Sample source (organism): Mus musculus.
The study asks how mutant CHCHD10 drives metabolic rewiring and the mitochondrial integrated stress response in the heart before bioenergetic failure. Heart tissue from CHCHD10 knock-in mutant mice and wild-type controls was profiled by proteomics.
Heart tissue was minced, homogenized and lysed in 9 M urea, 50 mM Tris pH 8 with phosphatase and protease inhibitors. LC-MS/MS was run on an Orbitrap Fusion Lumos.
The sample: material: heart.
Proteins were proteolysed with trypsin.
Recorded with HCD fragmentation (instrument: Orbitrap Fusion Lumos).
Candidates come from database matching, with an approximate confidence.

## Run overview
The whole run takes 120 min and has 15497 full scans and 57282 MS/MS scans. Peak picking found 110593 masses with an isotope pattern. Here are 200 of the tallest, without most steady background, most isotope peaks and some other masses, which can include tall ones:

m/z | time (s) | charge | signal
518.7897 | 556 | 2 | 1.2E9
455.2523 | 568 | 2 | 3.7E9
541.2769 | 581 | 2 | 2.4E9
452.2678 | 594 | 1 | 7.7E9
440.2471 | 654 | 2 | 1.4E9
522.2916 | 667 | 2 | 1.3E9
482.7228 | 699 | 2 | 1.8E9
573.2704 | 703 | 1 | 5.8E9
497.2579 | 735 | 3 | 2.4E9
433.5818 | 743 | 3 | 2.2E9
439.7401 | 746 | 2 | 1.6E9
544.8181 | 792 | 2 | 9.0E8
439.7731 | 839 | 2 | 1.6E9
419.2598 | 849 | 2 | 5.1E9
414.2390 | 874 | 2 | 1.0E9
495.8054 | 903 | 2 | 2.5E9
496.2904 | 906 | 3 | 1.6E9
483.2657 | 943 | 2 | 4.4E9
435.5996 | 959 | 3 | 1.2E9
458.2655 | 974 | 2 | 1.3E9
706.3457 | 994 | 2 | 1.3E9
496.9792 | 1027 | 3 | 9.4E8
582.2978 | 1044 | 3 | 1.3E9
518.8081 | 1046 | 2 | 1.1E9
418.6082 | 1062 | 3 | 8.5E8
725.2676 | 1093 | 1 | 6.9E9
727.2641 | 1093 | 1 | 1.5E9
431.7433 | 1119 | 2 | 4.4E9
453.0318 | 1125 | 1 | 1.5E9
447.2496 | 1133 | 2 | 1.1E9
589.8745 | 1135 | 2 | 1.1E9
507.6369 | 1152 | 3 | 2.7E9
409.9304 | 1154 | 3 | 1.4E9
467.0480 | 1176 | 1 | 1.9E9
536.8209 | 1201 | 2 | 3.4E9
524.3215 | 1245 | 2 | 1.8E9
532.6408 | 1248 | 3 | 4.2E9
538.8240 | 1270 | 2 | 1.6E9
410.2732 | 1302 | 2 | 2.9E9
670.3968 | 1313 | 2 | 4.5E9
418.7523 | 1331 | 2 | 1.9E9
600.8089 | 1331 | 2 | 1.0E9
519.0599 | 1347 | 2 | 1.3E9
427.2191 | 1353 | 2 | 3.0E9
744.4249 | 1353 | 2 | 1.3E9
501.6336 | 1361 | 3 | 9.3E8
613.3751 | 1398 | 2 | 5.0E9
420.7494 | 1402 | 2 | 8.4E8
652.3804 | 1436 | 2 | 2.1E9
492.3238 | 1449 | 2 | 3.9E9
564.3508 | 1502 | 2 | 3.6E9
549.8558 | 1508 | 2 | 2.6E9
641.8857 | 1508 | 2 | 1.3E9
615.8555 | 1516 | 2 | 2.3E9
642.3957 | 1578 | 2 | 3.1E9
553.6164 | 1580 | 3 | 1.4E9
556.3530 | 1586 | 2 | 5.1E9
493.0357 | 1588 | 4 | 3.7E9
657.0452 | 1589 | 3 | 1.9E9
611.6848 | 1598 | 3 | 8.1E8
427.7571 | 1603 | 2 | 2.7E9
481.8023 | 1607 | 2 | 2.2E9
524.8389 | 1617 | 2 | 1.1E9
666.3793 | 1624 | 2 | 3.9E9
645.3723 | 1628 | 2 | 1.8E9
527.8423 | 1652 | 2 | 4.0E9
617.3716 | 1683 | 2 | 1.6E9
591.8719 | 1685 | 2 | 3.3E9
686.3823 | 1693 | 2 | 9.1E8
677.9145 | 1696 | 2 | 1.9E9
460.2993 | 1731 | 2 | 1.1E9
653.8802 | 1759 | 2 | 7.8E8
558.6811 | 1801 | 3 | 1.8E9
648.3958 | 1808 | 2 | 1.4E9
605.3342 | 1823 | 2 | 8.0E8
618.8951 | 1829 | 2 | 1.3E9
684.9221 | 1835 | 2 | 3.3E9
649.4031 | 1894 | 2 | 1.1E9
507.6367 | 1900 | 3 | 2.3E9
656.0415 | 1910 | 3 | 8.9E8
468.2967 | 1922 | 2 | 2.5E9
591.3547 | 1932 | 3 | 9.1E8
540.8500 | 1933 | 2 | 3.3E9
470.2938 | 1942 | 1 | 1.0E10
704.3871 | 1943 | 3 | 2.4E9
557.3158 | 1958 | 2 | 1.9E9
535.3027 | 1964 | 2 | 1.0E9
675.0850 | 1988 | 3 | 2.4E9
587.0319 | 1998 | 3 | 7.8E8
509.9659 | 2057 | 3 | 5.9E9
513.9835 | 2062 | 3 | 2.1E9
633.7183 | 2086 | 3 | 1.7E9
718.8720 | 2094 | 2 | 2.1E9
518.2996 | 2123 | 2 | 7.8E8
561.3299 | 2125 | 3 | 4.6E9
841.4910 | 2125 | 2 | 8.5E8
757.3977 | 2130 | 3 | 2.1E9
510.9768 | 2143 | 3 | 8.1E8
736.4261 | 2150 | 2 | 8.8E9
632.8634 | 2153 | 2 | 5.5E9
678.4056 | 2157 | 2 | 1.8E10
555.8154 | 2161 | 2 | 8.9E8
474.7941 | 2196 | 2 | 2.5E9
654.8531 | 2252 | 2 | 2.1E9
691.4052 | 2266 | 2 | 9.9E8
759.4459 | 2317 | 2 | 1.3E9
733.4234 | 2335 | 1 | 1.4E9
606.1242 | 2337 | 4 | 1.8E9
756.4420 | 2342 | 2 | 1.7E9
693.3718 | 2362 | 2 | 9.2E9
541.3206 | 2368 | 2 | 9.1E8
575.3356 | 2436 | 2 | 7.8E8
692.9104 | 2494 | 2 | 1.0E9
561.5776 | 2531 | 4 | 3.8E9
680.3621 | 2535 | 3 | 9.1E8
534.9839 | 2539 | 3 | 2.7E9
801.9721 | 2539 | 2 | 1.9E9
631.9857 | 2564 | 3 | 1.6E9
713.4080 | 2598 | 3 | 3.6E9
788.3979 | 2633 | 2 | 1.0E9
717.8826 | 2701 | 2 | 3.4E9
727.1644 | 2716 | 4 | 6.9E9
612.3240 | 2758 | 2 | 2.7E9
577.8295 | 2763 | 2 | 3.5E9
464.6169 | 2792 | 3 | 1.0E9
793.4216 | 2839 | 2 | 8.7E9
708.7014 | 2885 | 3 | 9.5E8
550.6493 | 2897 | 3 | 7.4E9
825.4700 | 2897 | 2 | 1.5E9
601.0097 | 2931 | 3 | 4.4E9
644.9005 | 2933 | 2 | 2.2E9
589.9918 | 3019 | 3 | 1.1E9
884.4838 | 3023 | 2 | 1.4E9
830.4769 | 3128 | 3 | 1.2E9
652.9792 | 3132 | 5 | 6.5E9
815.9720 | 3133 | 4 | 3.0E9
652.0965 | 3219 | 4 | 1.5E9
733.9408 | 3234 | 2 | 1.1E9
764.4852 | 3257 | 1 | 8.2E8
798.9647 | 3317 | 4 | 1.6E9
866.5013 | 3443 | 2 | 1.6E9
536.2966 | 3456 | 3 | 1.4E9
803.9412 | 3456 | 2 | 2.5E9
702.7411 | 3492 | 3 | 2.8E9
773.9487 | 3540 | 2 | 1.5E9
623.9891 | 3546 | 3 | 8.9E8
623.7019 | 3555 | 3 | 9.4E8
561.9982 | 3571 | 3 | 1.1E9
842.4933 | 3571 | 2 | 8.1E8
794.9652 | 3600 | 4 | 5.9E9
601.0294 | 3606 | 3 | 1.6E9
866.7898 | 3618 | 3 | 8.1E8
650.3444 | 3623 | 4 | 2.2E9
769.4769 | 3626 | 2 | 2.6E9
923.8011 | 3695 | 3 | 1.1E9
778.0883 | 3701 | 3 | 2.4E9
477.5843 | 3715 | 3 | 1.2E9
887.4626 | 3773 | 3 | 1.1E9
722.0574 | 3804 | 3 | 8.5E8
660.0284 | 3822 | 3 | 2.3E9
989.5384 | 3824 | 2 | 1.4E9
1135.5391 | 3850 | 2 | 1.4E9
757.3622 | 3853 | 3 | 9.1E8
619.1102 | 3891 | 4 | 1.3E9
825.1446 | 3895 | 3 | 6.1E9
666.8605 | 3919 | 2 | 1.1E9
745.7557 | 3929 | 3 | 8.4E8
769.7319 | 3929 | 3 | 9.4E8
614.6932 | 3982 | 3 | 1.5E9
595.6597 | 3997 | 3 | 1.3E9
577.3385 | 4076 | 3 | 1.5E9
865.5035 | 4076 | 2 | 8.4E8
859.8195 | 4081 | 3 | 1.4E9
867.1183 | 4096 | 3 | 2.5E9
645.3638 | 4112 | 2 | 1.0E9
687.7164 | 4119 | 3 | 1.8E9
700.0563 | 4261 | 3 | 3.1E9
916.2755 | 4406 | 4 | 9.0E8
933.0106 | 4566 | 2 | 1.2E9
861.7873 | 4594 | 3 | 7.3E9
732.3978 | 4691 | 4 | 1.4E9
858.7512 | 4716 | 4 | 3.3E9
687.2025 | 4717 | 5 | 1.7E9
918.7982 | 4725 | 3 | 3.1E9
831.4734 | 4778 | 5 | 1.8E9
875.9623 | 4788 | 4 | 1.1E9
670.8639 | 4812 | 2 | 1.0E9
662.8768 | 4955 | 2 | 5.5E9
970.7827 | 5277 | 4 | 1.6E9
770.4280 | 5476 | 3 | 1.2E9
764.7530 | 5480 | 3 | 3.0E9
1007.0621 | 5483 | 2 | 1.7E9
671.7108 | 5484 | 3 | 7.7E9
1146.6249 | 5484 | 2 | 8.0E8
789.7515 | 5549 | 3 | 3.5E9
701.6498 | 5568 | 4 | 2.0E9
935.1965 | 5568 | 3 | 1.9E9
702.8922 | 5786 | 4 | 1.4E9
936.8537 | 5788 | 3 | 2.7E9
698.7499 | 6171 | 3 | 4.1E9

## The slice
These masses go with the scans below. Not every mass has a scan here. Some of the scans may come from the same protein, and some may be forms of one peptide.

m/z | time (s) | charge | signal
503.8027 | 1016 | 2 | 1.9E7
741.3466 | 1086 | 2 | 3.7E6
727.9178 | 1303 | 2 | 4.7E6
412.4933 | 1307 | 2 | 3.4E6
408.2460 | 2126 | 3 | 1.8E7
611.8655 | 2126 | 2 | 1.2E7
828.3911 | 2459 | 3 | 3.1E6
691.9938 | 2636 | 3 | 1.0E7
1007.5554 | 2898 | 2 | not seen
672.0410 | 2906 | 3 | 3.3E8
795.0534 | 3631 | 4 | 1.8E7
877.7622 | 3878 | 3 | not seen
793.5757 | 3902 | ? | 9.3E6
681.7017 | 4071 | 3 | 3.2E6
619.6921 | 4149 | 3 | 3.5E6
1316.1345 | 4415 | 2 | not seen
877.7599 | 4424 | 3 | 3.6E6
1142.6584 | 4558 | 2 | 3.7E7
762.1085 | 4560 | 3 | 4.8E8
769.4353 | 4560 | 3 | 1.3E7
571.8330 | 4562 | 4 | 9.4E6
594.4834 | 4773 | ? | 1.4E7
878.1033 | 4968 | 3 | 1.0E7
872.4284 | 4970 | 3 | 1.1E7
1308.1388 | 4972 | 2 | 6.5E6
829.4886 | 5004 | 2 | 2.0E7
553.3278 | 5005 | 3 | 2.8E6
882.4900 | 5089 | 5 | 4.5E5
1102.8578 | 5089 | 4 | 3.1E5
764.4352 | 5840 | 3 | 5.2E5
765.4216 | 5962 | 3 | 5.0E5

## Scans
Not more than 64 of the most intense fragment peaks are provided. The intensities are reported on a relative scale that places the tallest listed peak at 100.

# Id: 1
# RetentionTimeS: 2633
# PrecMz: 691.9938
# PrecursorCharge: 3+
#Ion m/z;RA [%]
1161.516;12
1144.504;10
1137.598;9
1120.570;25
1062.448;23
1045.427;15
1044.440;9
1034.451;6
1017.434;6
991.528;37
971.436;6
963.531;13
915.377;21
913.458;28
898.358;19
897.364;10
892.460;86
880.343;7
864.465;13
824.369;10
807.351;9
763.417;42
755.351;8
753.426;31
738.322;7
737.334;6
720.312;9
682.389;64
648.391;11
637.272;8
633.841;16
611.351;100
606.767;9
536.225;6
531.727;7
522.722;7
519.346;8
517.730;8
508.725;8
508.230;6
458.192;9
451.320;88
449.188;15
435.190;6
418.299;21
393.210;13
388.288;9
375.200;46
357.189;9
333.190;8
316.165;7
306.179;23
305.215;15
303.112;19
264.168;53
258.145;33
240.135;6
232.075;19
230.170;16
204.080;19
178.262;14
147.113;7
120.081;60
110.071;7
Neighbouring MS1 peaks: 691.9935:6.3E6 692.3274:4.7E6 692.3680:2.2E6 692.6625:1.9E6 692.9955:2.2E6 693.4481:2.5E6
Sequence: QTWHTTC(cam)FVC(cam)AAC(cam)K(tmtpro) [0.99]
Peak annotations: 110.071 [imm H], 120.081 [imm F], 204.080 [int(C(cam)A-CO)], 232.075 [int(C(cam)A)], 303.112 [int(C(cam)AA)], 305.215 [intact tag], 306.179 [y2 2+], 449.188 [b7-H2O 2+], 451.320 [y1], 458.192 [b7 2+], 522.722 [b8-H2O 2+], 531.727 [b8 2+], 536.225 [b4-NH3], 611.351 [y2], 637.272 [b5-NH3], 682.389 [y3], 737.334 [b6-H2O], 738.322 [b6-NH3], 753.426 [y4], 755.351 [b6], 897.364 [b7-H2O], 898.358 [b7-NH3], 913.458 [y5], 915.377 [b7], 1034.451 [a8], 1044.440 [b8-H2O], 1045.427 [b8-NH3], 1062.448 [b8], 1161.516 [b9]

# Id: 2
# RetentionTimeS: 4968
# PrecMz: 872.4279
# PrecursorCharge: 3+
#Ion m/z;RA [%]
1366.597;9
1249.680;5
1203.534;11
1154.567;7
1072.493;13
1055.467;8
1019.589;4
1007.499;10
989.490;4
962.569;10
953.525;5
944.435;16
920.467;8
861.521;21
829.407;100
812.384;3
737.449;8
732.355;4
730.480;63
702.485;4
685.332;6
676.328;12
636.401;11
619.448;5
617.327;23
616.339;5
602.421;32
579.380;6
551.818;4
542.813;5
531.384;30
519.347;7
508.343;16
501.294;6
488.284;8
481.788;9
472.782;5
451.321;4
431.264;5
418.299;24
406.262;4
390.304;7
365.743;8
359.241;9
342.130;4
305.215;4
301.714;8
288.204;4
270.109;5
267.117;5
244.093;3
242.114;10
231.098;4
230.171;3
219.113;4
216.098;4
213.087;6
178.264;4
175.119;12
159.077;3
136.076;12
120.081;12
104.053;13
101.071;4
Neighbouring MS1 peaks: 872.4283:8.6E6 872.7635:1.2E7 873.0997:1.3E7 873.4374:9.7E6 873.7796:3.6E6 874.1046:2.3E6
Sequence: (tmtpro)-ILAQMTGTEYMQDPDEEALR [0.99]
Peak annotations: 101.071 [imm Q], 104.053 [imm M], 136.076 [imm Y], 159.077 [int(TG)], 175.119 [y1], 213.087 [int(DP)], 216.098 [int(QD-CO)], 231.098 [int(TE)], 244.093 [int(QD)], 288.204 [y2], 305.215 [intact tag], 342.130 [int(PDE)], 359.241 [y3], 390.304 [a1], 418.299 [b1], 488.284 [y4], 531.384 [b2], 602.421 [b3], 617.327 [y5], 702.485 [a4], 730.480 [b4], 732.355 [y6], 812.384 [y7-NH3], 829.407 [y7], 861.521 [b5], 944.435 [y8], 962.569 [b6], 1019.589 [b7], 1055.467 [y9-NH3], 1072.493 [y9], 1203.534 [y10], 1249.680 [b9], 1366.597 [y11]

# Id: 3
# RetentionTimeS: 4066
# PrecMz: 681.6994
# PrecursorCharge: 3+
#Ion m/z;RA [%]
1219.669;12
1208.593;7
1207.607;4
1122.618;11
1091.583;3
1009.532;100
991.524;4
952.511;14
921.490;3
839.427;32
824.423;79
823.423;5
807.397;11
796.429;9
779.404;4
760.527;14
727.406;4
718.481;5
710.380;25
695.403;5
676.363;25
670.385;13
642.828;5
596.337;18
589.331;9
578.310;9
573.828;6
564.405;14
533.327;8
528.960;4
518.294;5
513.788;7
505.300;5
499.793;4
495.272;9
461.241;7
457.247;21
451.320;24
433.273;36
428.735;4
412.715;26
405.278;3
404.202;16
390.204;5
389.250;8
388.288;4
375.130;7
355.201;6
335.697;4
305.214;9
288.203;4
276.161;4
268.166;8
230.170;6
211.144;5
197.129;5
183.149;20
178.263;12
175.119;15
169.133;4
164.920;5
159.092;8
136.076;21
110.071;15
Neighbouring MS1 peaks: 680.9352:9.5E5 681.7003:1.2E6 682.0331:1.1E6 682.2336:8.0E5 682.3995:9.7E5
Sequence: (tmtpro)-QYNNPIGLYSAETLR [0.99]
Peak annotations: 136.076 [imm Y], 175.119 [y1], 183.149 [int(PI-CO)], 211.144 [int(PI)], 268.166 [int(PIG)], 288.203 [y2], 305.214 [intact tag], 389.250 [y3], 405.278 [a1], 433.273 [b1], 518.294 [y4], 589.331 [y5], 596.337 [b2], 676.363 [y6], 710.380 [b3], 796.429 [a4], 807.397 [b4-NH3], 824.423 [b4], 839.427 [y7], 952.511 [y8], 991.524 [y9-H2O], 1009.532 [y9], 1091.583 [b7], 1122.618 [y10], 1219.669 [y11]

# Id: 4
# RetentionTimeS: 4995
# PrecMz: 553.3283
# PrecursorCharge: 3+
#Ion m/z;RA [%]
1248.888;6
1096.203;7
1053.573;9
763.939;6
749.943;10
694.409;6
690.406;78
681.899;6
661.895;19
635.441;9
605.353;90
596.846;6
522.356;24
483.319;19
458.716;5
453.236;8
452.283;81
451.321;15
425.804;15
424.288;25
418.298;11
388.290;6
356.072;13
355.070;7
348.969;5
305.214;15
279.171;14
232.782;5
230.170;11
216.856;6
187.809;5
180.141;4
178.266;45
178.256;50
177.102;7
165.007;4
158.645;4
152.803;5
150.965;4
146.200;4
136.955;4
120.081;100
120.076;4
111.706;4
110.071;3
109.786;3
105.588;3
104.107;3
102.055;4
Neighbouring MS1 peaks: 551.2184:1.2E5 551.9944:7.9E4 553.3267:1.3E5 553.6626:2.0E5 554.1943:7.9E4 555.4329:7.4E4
Sequence: (tmtpro)-LK(tmtpro)DEDLGFL [0.99]
Peak annotations: 102.055 [imm E], 120.081 [imm F], 279.171 [y2], 305.214 [intact tag], 418.298 [b1], 425.804 [b2 2+], 483.319 [b3 2+], 605.353 [b5 2+], 661.895 [b6 2+], 681.899 [b7-NH3 2+], 690.406 [b7 2+], 763.939 [b8 2+]

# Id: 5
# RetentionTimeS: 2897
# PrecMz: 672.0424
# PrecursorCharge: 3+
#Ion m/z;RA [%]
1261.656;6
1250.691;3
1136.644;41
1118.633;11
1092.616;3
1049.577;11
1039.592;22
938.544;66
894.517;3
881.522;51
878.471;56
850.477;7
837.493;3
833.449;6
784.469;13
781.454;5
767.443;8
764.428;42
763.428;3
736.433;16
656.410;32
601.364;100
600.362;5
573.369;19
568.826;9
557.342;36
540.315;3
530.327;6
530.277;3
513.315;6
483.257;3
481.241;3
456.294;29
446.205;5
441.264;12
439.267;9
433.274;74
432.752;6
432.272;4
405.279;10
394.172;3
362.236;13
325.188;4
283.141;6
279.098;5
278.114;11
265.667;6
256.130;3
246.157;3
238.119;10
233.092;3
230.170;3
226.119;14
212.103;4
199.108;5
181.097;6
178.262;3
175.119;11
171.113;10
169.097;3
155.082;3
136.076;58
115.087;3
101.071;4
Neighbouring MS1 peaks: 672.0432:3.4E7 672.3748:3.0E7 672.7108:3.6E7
Sequence: (tmtpro)-GAPAYNPTGPQVTPLAR [0.99]
Peak annotations: 101.071 [imm Q], 136.076 [imm Y], 155.082 [int(GP)], 169.097 [int(AP)], 171.113 [int(PT-CO)], 175.119 [y1], 181.097 [int(PT-H2O)], 199.108 [int(PT)], 212.103 [int(NP)], 226.119 [int(PQ)], 238.119 [int(PTG-H2O)], 246.157 [y2], 256.130 [int(PTG)], 278.114 [int(YN)], 283.141 [int(GPQ)], 325.188 [int(PQV)], 362.236 [b1], 405.279 [a2], 432.752 [y8-NH3 2+], 433.274 [b2], 439.267 [y4-NH3], 441.264 [y8 2+], 446.205 [int(PAYN)], 456.294 [y4], 481.241 [int(PTGPQ)], 530.327 [b3], 540.315 [y5-NH3], 557.342 [y5], 568.826 [y11 2+], 573.369 [a4], 601.364 [b4], 656.410 [y6], 736.433 [a5], 764.428 [b5], 767.443 [y7-NH3], 784.469 [y7], 850.477 [a6], 878.471 [b6], 881.522 [y8], 938.544 [y9], 1039.592 [y10], 1118.633 [y11-H2O], 1136.644 [y11], 1250.691 [y12]

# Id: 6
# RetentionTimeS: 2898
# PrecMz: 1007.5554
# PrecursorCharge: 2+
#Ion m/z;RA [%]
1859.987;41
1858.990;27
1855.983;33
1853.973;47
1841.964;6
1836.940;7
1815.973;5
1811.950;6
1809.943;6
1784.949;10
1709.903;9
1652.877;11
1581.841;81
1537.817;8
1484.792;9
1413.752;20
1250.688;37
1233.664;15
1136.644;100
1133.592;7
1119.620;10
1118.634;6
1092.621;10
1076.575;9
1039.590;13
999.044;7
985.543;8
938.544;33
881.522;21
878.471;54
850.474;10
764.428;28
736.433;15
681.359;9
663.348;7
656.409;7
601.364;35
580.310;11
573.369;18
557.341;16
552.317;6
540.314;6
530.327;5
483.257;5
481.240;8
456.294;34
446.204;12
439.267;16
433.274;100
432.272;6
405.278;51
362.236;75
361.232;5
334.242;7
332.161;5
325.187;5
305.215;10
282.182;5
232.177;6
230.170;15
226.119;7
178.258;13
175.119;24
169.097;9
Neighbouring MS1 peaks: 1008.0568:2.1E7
Same neutral mass as scan 5, at another charge and at about the same time. The peaks in common include that scan's y4, y5, y6, y8, y9, y10, y11 and y12.
Sequence: (tmtpro)-GAPAYNPTGPQVTPLAR [0.99]
Peak annotations: 169.097 [int(AP)], 175.119 [y1], 226.119 [int(PQ)], 282.182 [int(PLA)], 305.215 [intact tag], 325.187 [int(PQV)], 332.161 [int(PAY)], 334.242 [a1], 362.236 [b1], 405.278 [a2], 433.274 [b2], 439.267 [y4-NH3], 446.204 [int(PAYN)], 456.294 [y4], 481.240 [int(PTGPQ)], 530.327 [b3], 540.314 [y5-NH3], 557.341 [y5], 573.369 [a4], 580.310 [int(PTGPQV)], 601.364 [b4], 656.409 [y6], 736.433 [a5], 764.428 [b5], 850.474 [a6], 878.471 [b6], 881.522 [y8], 938.544 [y9], 999.044 [precursor-NH3 2+], 1039.590 [y10], 1076.575 [b8], 1118.634 [y11-H2O], 1119.620 [y11-NH3], 1133.592 [b9], 1136.644 [y11], 1233.664 [y12-NH3], 1250.688 [y12], 1413.752 [y13], 1484.792 [y14], 1581.841 [y15], 1652.877 [y16]

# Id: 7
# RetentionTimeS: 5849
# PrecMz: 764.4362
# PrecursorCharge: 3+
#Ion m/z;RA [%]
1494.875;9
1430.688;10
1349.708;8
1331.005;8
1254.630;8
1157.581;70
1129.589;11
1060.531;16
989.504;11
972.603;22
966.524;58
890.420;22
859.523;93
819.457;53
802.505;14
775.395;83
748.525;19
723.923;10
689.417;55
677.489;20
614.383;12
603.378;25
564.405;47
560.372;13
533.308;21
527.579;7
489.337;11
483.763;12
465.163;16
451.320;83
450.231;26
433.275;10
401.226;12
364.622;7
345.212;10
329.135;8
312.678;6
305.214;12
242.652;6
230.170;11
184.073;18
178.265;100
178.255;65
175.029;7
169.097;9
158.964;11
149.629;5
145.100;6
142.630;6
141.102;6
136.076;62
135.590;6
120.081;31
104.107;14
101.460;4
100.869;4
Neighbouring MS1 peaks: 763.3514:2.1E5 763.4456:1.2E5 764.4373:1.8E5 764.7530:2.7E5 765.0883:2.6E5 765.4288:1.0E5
Sequence: (tmtpro)-QGISEFYADDIALLK(tmtpro) [0.99]
Peak annotations: 120.081 [imm F], 136.076 [imm Y], 305.214 [intact tag], 433.275 [b1], 451.320 [y1], 465.163 [int(YADD)], 564.405 [y2], 603.378 [b3], 677.489 [y3], 748.525 [y4], 819.457 [b5], 966.524 [b6], 1129.589 [b7], 1430.688 [b10]
Apparently also in the isolation window: (tmtpro)-AIAELGIYPAVDPLDSTSR (3+), giving 450.231 [y4], 489.337 [b2], 560.372 [b3], 689.417 [b4], 775.395 [y7], 802.505 [b5], 859.523 [b6], 890.420 [y8], 972.603 [b7], 1060.531 [y10], 1157.581 [y11]

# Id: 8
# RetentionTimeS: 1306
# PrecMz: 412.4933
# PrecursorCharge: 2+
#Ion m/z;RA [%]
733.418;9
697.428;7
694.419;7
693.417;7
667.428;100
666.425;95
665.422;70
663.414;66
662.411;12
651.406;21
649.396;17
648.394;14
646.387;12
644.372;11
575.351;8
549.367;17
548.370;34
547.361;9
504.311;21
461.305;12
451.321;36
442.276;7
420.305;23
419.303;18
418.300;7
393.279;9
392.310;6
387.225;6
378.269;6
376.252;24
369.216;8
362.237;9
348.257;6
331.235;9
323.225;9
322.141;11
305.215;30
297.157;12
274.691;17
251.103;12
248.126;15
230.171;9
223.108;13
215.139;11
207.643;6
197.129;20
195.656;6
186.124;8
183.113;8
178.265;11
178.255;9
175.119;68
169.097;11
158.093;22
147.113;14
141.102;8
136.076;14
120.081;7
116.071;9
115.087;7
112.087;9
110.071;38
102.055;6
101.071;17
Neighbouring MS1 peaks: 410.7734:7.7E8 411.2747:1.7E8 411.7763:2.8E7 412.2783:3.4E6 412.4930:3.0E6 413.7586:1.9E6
Sequence: unassigned

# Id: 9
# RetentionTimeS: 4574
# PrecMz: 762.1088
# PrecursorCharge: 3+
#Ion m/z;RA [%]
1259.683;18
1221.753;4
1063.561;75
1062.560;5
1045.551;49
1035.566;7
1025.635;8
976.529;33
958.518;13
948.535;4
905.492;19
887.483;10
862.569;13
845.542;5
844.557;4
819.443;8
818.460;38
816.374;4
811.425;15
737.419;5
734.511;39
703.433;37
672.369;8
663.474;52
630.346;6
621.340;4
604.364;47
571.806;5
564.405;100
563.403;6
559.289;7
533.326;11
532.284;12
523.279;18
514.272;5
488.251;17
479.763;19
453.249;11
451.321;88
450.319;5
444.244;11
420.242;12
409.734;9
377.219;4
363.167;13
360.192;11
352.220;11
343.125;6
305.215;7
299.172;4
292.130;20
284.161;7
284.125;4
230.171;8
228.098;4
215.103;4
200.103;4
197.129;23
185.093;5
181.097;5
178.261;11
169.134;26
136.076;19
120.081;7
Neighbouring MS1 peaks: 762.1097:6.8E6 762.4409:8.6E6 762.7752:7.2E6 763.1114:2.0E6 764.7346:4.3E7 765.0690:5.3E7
Sequence: (tmtpro)-DLAVDSASPVYQAVIK(tmtpro) [0.99]
Peak annotations: 136.076 [imm Y], 169.134 [int(PV-CO)], 185.093 [int(SP)], 197.129 [int(PV)], 200.103 [int(QA)], 215.103 [int(VD)], 284.161 [int(SPV)], 292.130 [int(YQ)], 299.172 [int(QAV)], 305.215 [intact tag], 360.192 [int(PVY)], 363.167 [int(YQA)], 420.242 [b1], 451.321 [y1], 488.251 [int(PVYQ)], 533.326 [b2], 559.289 [int(PVYQA)], 564.405 [y2], 604.364 [b3], 663.474 [y3], 703.433 [b4], 734.511 [y4], 818.460 [b5], 845.542 [y5-NH3], 862.569 [y5], 887.483 [b6-H2O], 905.492 [b6], 948.535 [a7], 958.518 [b7-H2O], 976.529 [b7], 1025.635 [y6], 1035.566 [a8], 1045.551 [b8-H2O], 1063.561 [b8], 1221.753 [y8], 1259.683 [b10]

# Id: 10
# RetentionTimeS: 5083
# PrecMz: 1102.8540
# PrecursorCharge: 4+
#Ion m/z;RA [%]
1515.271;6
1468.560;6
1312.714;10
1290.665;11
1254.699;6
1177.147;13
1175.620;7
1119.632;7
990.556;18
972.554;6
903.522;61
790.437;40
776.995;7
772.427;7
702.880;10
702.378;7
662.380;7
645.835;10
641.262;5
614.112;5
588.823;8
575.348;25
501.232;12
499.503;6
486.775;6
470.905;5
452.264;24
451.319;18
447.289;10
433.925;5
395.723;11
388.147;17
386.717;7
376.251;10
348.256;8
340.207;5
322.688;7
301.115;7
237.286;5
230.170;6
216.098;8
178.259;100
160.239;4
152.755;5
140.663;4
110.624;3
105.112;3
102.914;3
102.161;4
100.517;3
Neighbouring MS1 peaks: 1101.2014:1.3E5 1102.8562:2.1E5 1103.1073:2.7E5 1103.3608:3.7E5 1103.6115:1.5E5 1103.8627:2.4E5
Sequence: (tmtpro)-AAQSQLSQGDLVVAIDGVNTDTMTHLEAQNK(tmtpro)IK(tmtpro) [0.90]
Peak annotations: 216.098 [int(QS)], 301.115 [int(QGD)], 348.256 [a1], 376.251 [b1], 388.147 [int(SQGD)], 447.289 [b2], 451.319 [y1], 575.348 [b3], 662.380 [b4], 772.427 [b5-H2O], 790.437 [b5], 903.522 [b6], 972.554 [b7-H2O], 990.556 [b7], 1119.632 [y14 2+], 1254.699 [y17 2+], 1290.665 [b10]

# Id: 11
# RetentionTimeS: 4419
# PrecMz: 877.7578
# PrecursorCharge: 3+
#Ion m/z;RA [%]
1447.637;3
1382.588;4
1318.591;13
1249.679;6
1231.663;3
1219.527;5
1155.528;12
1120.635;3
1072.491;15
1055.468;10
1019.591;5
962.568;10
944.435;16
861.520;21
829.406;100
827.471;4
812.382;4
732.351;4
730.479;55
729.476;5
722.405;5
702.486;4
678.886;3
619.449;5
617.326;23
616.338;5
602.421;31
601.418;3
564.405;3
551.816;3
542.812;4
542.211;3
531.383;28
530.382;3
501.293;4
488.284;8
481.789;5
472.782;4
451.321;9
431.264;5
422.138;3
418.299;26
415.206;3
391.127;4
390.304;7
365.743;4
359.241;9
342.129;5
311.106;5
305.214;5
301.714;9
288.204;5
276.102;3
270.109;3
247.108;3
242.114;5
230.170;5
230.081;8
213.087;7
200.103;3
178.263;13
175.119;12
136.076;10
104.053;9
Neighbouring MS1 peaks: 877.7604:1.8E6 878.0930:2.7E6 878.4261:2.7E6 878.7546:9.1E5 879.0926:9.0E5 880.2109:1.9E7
Against scan 2, the neutral mass is about 15.99 Da heavier. The peaks in common include scan 2's y2, y3, y4, y5, y6, y7, y8 and y9. Shifted by that mass: scan 2's y10 to 1219.527, y11 to 1382.588.
Sequence: (tmtpro)-ILAQMTGTEYM(ox)QDPDEEALR [0.99]
Peak annotations: 104.053 [imm M], 136.076 [imm Y], 175.119 [y1], 200.103 [int(AQ)], 213.087 [int(DP)], 276.102 [int(M(ox)Q)], 288.204 [y2], 305.214 [intact tag], 311.106 [int(YM(ox))], 342.129 [int(PDE)], 359.241 [y3], 390.304 [a1], 391.127 [int(M(ox)QD)], 415.206 [y7 2+], 418.299 [b1], 488.284 [y4], 531.383 [b2], 542.211 [int(PDEEA)], 602.421 [b3], 617.326 [y5], 702.486 [a4], 730.479 [b4], 732.351 [y6], 812.382 [y7-NH3], 829.406 [y7], 861.520 [b5], 944.435 [y8], 962.568 [b6], 1019.591 [b7], 1055.468 [y9-NH3], 1072.491 [y9], 1120.635 [b8], 1155.528 [y10-CH4SO], 1219.527 [y10], 1231.663 [b9-H2O], 1249.679 [b9], 1318.591 [y11-CH4SO], 1382.588 [y11], 1447.637 [y12-CH4SO]

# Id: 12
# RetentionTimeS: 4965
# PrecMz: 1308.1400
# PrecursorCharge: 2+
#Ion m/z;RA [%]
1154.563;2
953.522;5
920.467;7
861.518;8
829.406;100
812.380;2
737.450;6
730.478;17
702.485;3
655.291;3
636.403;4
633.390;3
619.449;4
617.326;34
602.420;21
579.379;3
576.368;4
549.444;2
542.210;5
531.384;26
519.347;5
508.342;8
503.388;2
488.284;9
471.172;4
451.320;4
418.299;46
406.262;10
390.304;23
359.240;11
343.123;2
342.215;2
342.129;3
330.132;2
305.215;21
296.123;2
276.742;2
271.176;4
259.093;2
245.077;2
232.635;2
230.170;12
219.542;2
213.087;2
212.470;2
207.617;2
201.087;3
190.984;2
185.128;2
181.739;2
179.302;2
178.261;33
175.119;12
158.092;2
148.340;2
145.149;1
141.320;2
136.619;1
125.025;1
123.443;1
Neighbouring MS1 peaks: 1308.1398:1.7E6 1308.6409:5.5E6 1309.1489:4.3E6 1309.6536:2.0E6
Same neutral mass as scan 2, in a different charge state and at about the same time. The peaks in common include scan 2's b3, b4, b5, y1, y3, y4, y5 and y7.
Sequence: (tmtpro)-ILAQMTGTEYMQDPDEEALR [0.99]
Peak annotations: 158.092 [y1-NH3], 175.119 [y1], 185.128 [int(LA)], 201.087 [int(EA)], 213.087 [int(DP)], 245.077 [int(DE)], 259.093 [int(EE)], 271.176 [y2-NH3], 305.215 [intact tag], 330.132 [int(EEA)], 342.129 [int(PDE)], 342.215 [y3-NH3], 359.240 [y3], 390.304 [a1], 418.299 [b1], 471.172 [int(PDEE)], 488.284 [y4], 503.388 [a2], 531.384 [b2], 542.210 [int(PDEEA)], 602.420 [b3], 617.326 [y5], 655.291 [int(PDEEAL)], 702.485 [a4], 730.478 [b4], 812.380 [y7-NH3], 829.406 [y7], 861.518 [b5]

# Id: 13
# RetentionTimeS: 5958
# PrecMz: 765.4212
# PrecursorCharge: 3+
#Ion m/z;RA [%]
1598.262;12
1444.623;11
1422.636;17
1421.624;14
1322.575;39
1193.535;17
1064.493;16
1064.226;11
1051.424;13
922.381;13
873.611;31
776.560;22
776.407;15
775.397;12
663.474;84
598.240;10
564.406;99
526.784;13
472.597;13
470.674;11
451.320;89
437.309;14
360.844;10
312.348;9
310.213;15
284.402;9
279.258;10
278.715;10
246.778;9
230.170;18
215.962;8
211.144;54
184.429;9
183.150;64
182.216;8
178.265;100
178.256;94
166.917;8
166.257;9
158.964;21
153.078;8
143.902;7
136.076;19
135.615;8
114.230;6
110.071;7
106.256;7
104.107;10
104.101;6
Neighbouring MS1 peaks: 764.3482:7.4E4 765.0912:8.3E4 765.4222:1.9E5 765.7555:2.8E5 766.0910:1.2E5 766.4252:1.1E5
Sequence: ASITFEHMFEEVPIVIK(tmtpro) [0.99]
Peak annotations: 110.071 [imm H], 310.213 [int(VPI)], 437.309 [y5 2+], 451.320 [y1], 564.406 [y2], 663.474 [y3], 776.560 [y4], 873.611 [y5], 1064.493 [b9], 1193.535 [b10], 1322.575 [b11]

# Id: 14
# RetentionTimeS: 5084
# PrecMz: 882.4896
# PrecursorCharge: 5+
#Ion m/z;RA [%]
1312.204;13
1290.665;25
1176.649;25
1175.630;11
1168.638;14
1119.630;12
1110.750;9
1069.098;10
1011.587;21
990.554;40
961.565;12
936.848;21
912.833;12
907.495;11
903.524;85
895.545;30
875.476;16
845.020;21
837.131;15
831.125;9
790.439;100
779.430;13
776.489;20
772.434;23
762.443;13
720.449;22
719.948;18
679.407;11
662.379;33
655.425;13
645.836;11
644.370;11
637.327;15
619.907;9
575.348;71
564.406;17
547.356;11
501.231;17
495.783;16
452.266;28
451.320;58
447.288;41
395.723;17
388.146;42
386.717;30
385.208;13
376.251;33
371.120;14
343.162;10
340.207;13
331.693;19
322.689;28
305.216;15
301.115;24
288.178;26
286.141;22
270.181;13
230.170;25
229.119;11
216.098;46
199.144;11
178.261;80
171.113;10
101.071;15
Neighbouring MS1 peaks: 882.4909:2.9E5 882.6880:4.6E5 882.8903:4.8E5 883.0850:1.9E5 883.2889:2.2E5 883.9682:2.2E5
The same neutral mass as scan 10, at another charge and at about the same time. Shared peaks include scan 10's b3, b4, b5, b6, b7, b10, y1 and y14 2+.
Sequence: (tmtpro)-AAQSQLSQGDLVVAIDGVNTDTMTHLEAQNK(tmtpro)IK(tmtpro) [0.99]
Peak annotations: 101.071 [imm Q], 171.113 [int(VA)], 199.144 [int(VV)], 216.098 [int(QS)], 229.119 [int(DL)], 270.181 [int(VVA)], 286.141 [int(GDL)], 301.115 [int(QGD)], 305.216 [intact tag], 376.251 [b1], 385.208 [int(GDLV)], 388.146 [int(SQGD)], 447.288 [b2], 451.320 [y1], 547.356 [a3], 564.406 [y2], 575.348 [b3], 619.907 [y5 2+], 644.370 [b4-H2O], 655.425 [y6 2+], 662.379 [b4], 719.948 [y7 2+], 720.449 [y7 2+ 13C], 762.443 [a5], 772.434 [b5-H2O], 776.489 [y8 2+], 790.439 [b5], 845.020 [y9 2+], 895.545 [y10 2+], 903.524 [b6], 912.833 [y19 3+], 990.554 [b7], 1011.587 [y12 2+], 1069.098 [y13 2+], 1110.750 [y4], 1119.630 [y14 2+], 1175.630 [b9], 1176.649 [y15 2+], 1290.665 [b10], 1312.204 [y18 2+]

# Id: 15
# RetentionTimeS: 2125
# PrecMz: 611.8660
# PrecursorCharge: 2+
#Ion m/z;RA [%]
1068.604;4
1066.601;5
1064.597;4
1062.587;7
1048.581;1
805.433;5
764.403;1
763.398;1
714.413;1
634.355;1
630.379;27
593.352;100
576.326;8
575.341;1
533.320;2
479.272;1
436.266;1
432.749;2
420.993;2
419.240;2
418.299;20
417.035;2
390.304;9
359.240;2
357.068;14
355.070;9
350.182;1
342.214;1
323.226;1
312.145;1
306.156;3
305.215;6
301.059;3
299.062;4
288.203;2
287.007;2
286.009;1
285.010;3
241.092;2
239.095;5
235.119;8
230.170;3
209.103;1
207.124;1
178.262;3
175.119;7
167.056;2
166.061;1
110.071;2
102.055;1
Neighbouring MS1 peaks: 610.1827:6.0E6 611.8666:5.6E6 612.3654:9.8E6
Sequence: (tmtpro)-IPDPHALR [0.99]
Peak annotations: 110.071 [imm H], 175.119 [y1], 207.124 [int(PH-CO)], 209.103 [int(HA)], 235.119 [int(PH)], 288.203 [y2], 305.215 [intact tag], 306.156 [int(PHA)], 342.214 [y3-NH3], 359.240 [y3], 390.304 [a1], 418.299 [b1], 419.240 [int(PHAL)], 432.749 [b5 2+], 479.272 [y4-NH3], 576.326 [y5-NH3], 593.352 [y5], 630.379 [b3], 805.433 [y7]

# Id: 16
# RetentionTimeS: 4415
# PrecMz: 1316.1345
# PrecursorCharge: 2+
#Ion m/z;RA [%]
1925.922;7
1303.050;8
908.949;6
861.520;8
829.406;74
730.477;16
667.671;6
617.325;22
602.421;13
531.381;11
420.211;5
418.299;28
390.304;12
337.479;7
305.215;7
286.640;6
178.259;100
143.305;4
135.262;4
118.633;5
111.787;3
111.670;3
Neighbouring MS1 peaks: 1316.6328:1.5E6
Same neutral mass as scan 11, at another charge and at about the same time. Recurring here: scan 11's b1, b2, b3, b4, b5, y5 and y7.
Sequence: (tmtpro)-ILAQMTGTEYM(ox)QDPDEEALR [0.85]
Peak annotations: 305.215 [intact tag], 390.304 [a1], 418.299 [b1], 531.381 [b2], 602.421 [b3], 617.325 [y5], 730.477 [b4], 829.406 [y7], 861.520 [b5]

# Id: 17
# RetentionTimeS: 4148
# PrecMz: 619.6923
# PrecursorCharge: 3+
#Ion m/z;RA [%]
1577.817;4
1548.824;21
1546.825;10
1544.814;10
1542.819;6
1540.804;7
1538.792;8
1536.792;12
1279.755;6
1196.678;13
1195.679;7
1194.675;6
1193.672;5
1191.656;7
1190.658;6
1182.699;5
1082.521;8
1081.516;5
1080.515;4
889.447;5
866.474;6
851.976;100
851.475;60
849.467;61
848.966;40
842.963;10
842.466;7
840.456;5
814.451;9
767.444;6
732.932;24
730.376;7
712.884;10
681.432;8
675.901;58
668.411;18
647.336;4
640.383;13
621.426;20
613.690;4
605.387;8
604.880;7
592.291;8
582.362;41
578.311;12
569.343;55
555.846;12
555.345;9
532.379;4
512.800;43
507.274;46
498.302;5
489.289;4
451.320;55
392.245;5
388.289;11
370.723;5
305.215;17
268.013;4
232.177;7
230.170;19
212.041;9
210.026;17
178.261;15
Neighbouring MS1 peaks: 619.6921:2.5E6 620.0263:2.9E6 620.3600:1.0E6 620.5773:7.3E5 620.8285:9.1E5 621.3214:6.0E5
Sequence: (tmtpro)-SDAPRTHVTHK(tmtpro) [0.50]
Peak annotations: 305.215 [intact tag], 392.245 [b1], 451.320 [y1], 507.274 [b2], 578.311 [b3], 613.690 [precursor-H2O 3+], 640.383 [y8 2+], 675.901 [y9 2+], 1182.699 [y7], 1279.755 [y8]

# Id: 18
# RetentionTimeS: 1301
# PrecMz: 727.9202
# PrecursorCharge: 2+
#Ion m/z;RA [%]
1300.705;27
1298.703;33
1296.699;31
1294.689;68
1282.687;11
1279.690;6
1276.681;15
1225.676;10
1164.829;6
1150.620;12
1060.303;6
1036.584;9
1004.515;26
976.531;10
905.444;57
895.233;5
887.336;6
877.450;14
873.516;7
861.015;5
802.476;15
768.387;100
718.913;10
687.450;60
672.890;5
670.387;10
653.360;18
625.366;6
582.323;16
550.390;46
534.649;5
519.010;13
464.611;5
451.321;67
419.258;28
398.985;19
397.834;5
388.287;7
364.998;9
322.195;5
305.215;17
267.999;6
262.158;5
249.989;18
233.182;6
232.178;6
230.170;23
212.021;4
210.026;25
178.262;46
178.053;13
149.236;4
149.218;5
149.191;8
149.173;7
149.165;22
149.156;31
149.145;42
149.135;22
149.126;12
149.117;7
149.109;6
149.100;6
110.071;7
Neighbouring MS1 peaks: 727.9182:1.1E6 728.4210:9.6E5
Sequence: (tmtpro)-NYADHVK(tmtpro) [0.99]
Peak annotations: 110.071 [imm H], 305.215 [intact tag], 419.258 [b1], 451.321 [y1], 550.390 [y2], 582.323 [b2], 625.366 [a3], 653.360 [b3], 687.450 [y3], 718.913 [precursor-H2O 2+], 768.387 [b4], 802.476 [y4], 873.516 [y5], 877.450 [a5], 905.444 [b5], 1004.515 [b6], 1036.584 [y6]

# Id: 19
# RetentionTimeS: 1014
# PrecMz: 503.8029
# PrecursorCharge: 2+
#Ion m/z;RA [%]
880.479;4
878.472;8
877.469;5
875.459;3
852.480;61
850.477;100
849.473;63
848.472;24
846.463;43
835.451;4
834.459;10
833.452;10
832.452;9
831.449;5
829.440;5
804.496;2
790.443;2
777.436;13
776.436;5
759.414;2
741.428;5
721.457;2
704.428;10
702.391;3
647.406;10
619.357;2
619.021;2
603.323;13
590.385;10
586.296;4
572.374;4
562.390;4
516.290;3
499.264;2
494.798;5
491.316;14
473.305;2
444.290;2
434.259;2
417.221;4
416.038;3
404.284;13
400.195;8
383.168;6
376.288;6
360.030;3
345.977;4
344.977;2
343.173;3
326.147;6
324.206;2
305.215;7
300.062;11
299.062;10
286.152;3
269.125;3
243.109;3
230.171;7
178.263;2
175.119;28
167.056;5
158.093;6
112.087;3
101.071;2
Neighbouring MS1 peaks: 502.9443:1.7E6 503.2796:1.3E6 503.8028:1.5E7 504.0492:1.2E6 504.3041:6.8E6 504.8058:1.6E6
Sequence: (tmtpro)-VSVGGQR [0.99]
Peak annotations: 101.071 [imm Q], 112.087 [imm R-NH3], 158.093 [y1-NH3], 175.119 [y1], 243.109 [int(GGQ)], 286.152 [y2-NH3], 305.215 [intact tag], 343.173 [y3-NH3], 376.288 [a1], 400.195 [y4-NH3], 404.284 [b1], 417.221 [y4], 473.305 [b2-H2O], 491.316 [b2], 494.798 [precursor-H2O 2+], 499.264 [y5-NH3], 516.290 [y5], 562.390 [a3], 572.374 [b3-H2O], 586.296 [y6-NH3], 590.385 [b3], 603.323 [y6], 647.406 [b4], 704.428 [b5]

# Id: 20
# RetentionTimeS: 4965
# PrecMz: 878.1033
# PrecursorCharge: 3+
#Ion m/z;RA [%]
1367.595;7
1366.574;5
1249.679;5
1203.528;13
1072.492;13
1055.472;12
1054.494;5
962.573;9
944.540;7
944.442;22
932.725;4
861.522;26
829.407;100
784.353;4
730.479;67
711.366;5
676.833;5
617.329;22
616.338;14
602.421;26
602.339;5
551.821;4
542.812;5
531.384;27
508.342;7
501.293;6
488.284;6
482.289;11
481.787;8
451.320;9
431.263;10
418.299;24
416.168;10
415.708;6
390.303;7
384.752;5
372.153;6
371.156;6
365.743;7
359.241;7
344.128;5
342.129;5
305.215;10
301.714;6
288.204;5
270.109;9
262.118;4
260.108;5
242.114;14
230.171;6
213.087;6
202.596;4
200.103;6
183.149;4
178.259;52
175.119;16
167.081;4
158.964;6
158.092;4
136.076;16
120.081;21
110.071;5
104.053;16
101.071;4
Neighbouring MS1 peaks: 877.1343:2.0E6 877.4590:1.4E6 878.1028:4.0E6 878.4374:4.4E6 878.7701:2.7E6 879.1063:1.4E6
Sequence: (tmtpro)-ILAQMTGTEYM(ox)QDPDEEALR as its M+1 isotope [0.90]
Peak annotations: 101.071 [imm Q], 104.053 [imm M], 136.076 [imm Y], 158.092 [y1-NH3], 175.119 [y1], 200.103 [int(AQ)], 213.087 [int(DP)], 260.108 [int(QM)], 288.204 [y2], 305.215 [intact tag], 342.129 [int(PDE)], 359.241 [y3], 390.303 [a1], 418.299 [b1], 488.284 [y4], 531.384 [b2], 602.421 [b3], 617.329 [y5], 730.479 [b4], 829.407 [y7], 861.522 [b5], 944.442 [y8], 962.573 [b6], 1055.472 [y9-NH3], 1072.492 [y9], 1249.679 [b9]

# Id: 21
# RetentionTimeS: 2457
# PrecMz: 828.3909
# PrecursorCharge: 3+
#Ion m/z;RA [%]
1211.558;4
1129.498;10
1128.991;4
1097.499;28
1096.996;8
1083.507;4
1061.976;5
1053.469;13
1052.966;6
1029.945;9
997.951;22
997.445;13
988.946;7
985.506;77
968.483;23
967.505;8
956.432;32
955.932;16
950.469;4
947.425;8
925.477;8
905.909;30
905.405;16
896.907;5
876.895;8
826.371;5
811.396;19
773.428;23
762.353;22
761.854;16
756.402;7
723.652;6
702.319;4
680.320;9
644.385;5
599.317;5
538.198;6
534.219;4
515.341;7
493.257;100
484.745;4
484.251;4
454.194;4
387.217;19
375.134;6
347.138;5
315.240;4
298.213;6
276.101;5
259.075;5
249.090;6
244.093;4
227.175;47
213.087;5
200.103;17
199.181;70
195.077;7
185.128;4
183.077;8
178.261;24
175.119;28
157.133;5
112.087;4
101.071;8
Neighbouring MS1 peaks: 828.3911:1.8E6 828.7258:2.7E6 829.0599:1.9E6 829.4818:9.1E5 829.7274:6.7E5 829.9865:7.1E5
Sequence: ILAQM(ox)TGTEYMQDPDEEALRR [0.99]
Peak annotations: 101.071 [imm Q], 112.087 [imm R-NH3], 157.133 [int(LA-CO)], 175.119 [y1], 185.128 [int(LA)], 199.181 [a2], 200.103 [int(AQ)], 213.087 [int(DP)], 227.175 [b2], 244.093 [int(QD)], 249.090 [int(M(ox)T)], 276.101 [int(QM(ox))], 298.213 [b3], 347.138 [int(AQM(ox))], 375.134 [int(MQD)], 387.217 [y6 2+], 484.251 [y8-H2O 2+], 484.745 [y8-NH3 2+], 493.257 [y8 2+], 515.341 [y4], 538.198 [int(YMQD)], 644.385 [y5], 680.320 [y11 2+], 756.402 [y6-NH3], 761.854 [y12 2+], 762.353 [y12 2+ 13C], 773.428 [y6], 826.371 [y13 2+], 876.895 [y14 2+], 905.405 [y15 2+], 905.909 [y15 2+ 13C], 947.425 [y16-NH3 2+], 955.932 [y16 2+], 956.432 [y16 2+ 13C], 967.505 [y8-H2O], 968.483 [y8-NH3], 985.506 [y8], 1083.507 [y9-NH3], 1096.996 [y19-CH4SO 2+], 1128.991 [y19 2+], 1211.558 [y10-NH3]

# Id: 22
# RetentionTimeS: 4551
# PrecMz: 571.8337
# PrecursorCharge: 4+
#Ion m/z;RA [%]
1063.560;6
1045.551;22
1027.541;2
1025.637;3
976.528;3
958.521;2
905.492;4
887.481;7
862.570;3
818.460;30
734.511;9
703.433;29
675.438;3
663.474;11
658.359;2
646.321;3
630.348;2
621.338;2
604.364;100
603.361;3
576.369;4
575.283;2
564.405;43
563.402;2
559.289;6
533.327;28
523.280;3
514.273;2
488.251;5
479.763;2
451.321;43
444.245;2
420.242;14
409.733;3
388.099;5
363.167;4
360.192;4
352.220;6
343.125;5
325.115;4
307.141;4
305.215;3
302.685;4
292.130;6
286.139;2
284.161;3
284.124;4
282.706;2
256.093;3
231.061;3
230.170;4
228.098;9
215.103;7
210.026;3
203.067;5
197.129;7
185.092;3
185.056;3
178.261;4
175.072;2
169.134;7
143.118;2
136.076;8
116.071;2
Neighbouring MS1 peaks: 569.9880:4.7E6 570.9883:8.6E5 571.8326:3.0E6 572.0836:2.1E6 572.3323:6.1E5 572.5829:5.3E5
The same neutral mass as scan 9, at another charge and at about the same time. Shared peaks include scan 9's b7, b8, y1, y2, y3, y4, y5 and y6.
Sequence: (tmtpro)-DLAVDSASPVYQAVIK(tmtpro) [0.99]
Peak annotations: 136.076 [imm Y], 169.134 [int(PV-CO)], 175.072 [int(DS-CO)], 185.056 [int(DS-H2O)], 185.092 [int(SP)], 197.129 [int(PV)], 203.067 [int(DS)], 215.103 [int(VD)], 282.706 [y2 2+], 284.161 [int(SPV)], 286.139 [int(AVD)], 292.130 [int(YQ)], 305.215 [intact tag], 360.192 [int(PVY)], 363.167 [int(YQA)], 420.242 [b1], 451.321 [y1], 488.251 [int(PVYQ)], 533.327 [b2], 559.289 [int(PVYQA)], 564.405 [y2], 576.369 [a3], 604.364 [b3], 658.359 [int(PVYQAV)], 663.474 [y3], 675.438 [a4], 703.433 [b4], 734.511 [y4], 818.460 [b5], 862.570 [y5], 887.481 [b6-H2O], 905.492 [b6], 958.521 [b7-H2O], 976.528 [b7], 1025.637 [y6], 1045.551 [b8-H2O], 1063.560 [b8]

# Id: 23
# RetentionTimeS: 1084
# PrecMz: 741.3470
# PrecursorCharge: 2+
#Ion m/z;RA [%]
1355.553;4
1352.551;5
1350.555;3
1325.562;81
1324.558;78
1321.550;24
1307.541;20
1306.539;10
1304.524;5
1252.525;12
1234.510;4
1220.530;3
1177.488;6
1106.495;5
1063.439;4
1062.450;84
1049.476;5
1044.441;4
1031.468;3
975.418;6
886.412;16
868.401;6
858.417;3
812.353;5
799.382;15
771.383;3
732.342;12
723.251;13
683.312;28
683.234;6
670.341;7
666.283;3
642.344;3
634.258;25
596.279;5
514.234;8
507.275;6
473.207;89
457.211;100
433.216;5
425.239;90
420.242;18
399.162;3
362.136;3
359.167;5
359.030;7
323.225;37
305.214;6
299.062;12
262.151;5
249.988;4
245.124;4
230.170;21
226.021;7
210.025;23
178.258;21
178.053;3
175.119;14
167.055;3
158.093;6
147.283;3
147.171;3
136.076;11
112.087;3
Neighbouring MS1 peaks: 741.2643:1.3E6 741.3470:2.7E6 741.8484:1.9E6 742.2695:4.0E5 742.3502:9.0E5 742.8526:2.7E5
Sequence: (tmtpro)-DSYESYGNSR [0.99]
Peak annotations: 112.087 [imm R-NH3], 136.076 [imm Y], 158.093 [y1-NH3], 175.119 [y1], 245.124 [y2-NH3], 262.151 [y2], 305.214 [intact tag], 359.167 [y3-NH3], 420.242 [b1], 433.216 [y4], 507.275 [b2], 596.279 [y5], 642.344 [a3], 666.283 [y6-NH3], 670.341 [b3], 683.312 [y6], 732.342 [precursor-H2O 2+], 771.383 [a4], 799.382 [b4], 812.353 [y7], 858.417 [a5], 868.401 [b5-H2O], 886.412 [b5], 975.418 [y8], 1031.468 [b6-H2O], 1044.441 [y9-H2O], 1049.476 [b6], 1062.450 [y9], 1106.495 [b7], 1220.530 [b8]

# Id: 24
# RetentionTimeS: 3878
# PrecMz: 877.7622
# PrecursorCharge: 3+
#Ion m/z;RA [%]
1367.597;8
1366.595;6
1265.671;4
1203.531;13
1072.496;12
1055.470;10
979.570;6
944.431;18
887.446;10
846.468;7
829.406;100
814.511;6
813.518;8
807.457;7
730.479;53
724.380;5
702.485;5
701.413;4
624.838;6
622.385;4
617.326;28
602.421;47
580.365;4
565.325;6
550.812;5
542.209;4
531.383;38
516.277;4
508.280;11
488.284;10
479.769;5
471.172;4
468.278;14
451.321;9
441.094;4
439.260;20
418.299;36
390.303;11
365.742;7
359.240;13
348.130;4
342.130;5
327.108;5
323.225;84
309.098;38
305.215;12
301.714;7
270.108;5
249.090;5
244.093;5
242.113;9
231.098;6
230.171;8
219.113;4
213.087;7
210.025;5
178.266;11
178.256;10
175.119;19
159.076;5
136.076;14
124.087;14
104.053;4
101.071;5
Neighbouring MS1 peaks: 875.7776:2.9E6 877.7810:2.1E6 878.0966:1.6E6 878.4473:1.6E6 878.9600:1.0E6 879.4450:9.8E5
Same neutral mass as scan 16, at another charge, but 9 min earlier. A modification may sit on another residue here, which would move the fragments between the two sites. Recurring here: that scan's b1, b2, b3, b4, y5 and y7.
Sequence: (tmtpro)-ILAQM(ox)TGTEYMQDPDEEALR [0.99]
Peak annotations: 101.071 [imm Q], 104.053 [imm M], 136.076 [imm Y], 159.076 [int(TG)], 175.119 [y1], 213.087 [int(DP)], 231.098 [int(TE)], 244.093 [int(QD)], 249.090 [int(M(ox)T)], 305.215 [intact tag], 342.130 [int(PDE)], 359.240 [y3], 390.303 [a1], 418.299 [b1], 471.172 [int(PDEE)], 488.284 [y4], 531.383 [b2], 542.209 [int(PDEEA)], 602.421 [b3], 617.326 [y5], 702.485 [a4], 730.479 [b4], 813.518 [b5-CH4SO], 829.406 [y7], 944.431 [y8], 1055.470 [y9-NH3], 1072.496 [y9], 1203.531 [y10], 1265.671 [b9], 1366.595 [y11], 1367.597 [y11 13C]

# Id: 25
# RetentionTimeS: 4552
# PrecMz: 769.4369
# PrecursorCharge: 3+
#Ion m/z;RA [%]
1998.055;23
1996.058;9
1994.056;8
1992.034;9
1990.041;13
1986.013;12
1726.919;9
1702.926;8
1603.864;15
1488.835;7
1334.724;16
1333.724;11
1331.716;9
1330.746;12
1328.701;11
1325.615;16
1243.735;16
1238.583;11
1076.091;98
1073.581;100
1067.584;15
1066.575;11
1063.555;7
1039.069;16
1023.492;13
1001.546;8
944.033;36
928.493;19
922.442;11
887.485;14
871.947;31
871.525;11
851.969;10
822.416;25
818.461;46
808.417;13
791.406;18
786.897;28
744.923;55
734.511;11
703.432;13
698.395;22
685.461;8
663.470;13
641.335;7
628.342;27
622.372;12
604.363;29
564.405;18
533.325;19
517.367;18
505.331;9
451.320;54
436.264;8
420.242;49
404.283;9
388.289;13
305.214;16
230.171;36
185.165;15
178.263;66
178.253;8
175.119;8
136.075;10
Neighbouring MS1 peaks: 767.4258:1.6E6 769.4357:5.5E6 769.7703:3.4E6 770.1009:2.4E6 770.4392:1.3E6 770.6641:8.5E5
Sequence: no reliable match

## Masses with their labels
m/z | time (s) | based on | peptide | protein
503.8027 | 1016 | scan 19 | (tmtpro)-VSVGGQR | Cfb
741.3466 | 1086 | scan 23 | (tmtpro)-DSYESYGNSR | Rbmx (or a close relative)
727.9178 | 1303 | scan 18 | (tmtpro)-NYADHVK(tmtpro) | Fahd1
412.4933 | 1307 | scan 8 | unlabelled | -
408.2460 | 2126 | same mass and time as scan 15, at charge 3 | (tmtpro)-IPDPHALR | Fahd1
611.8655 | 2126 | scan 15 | (tmtpro)-IPDPHALR | Fahd1
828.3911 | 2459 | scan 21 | ILAQM(ox)TGTEYMQDPDEEALRR | Ldb3
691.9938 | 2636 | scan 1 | QTWHTTC(cam)FVC(cam)AAC(cam)K(tmtpro) | Ldb3
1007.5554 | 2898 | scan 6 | (tmtpro)-GAPAYNPTGPQVTPLAR | Ldb3
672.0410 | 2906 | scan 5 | (tmtpro)-GAPAYNPTGPQVTPLAR | Ldb3
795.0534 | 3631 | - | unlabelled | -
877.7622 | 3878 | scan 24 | (tmtpro)-ILAQM(ox)TGTEYMQDPDEEALR | Ldb3
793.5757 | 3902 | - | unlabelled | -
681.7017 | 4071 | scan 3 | (tmtpro)-QYNNPIGLYSAETLR | Ldb3
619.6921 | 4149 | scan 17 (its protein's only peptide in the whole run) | (tmtpro)-SDAPRTHVTHK(tmtpro) (only a guess) | H2-M10.4, if the peptide is right (rests on one peptide)
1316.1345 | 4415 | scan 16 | (tmtpro)-ILAQMTGTEYM(ox)QDPDEEALR | Ldb3
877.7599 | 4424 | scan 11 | (tmtpro)-ILAQMTGTEYM(ox)QDPDEEALR | Ldb3
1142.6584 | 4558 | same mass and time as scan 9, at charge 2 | (tmtpro)-DLAVDSASPVYQAVIK(tmtpro) | Ldb3
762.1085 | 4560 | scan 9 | (tmtpro)-DLAVDSASPVYQAVIK(tmtpro) | Ldb3
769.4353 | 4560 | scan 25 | unlabelled | -
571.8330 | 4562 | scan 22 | (tmtpro)-DLAVDSASPVYQAVIK(tmtpro) | Ldb3
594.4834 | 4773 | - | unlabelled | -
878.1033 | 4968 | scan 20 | (tmtpro)-ILAQMTGTEYM(ox)QDPDEEALR as its M+1 isotope | Ldb3
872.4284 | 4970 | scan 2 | (tmtpro)-ILAQMTGTEYMQDPDEEALR | Ldb3
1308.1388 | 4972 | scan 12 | (tmtpro)-ILAQMTGTEYMQDPDEEALR | Ldb3
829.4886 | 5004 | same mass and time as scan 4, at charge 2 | (tmtpro)-LK(tmtpro)DEDLGFL | Cfb
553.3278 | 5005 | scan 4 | (tmtpro)-LK(tmtpro)DEDLGFL | Cfb
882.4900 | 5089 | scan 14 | (tmtpro)-AAQSQLSQGDLVVAIDGVNTDTMTHLEAQNK(tmtpro)IK(tmtpro) | Ldb3
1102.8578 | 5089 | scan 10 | (tmtpro)-AAQSQLSQGDLVVAIDGVNTDTMTHLEAQNK(tmtpro)IK(tmtpro) | Ldb3
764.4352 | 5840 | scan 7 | (tmtpro)-QGISEFYADDIALLK(tmtpro) | a variant or close relative of Cfb
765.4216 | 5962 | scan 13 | ASITFEHMFEEVPIVIK(tmtpro) | Eif3h

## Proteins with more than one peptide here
- Scans 1, 2, 3, 5, 6, 9, 10, 11, 12, 14, 16, 20, 21, 22 and 24: 7 peptides of LIM domain-binding protein 3 (Ldb3, Q9JKS4). These scans cover residues 38-70, 191-205, 233-248, 274-294, 513-529 and 623-636 of its 723 residues.
- Scans 4, 7 and 19: 3 peptides of Complement factor B (Cfb, P04186) or of its close relatives.
- Scans 15 and 18: 2 peptides of Oxaloacetate tautomerase FAHD1, mitochondrial (Fahd1, Q8R0F8). These scans cover residues 23-29 and 137-144 of its 221 residues.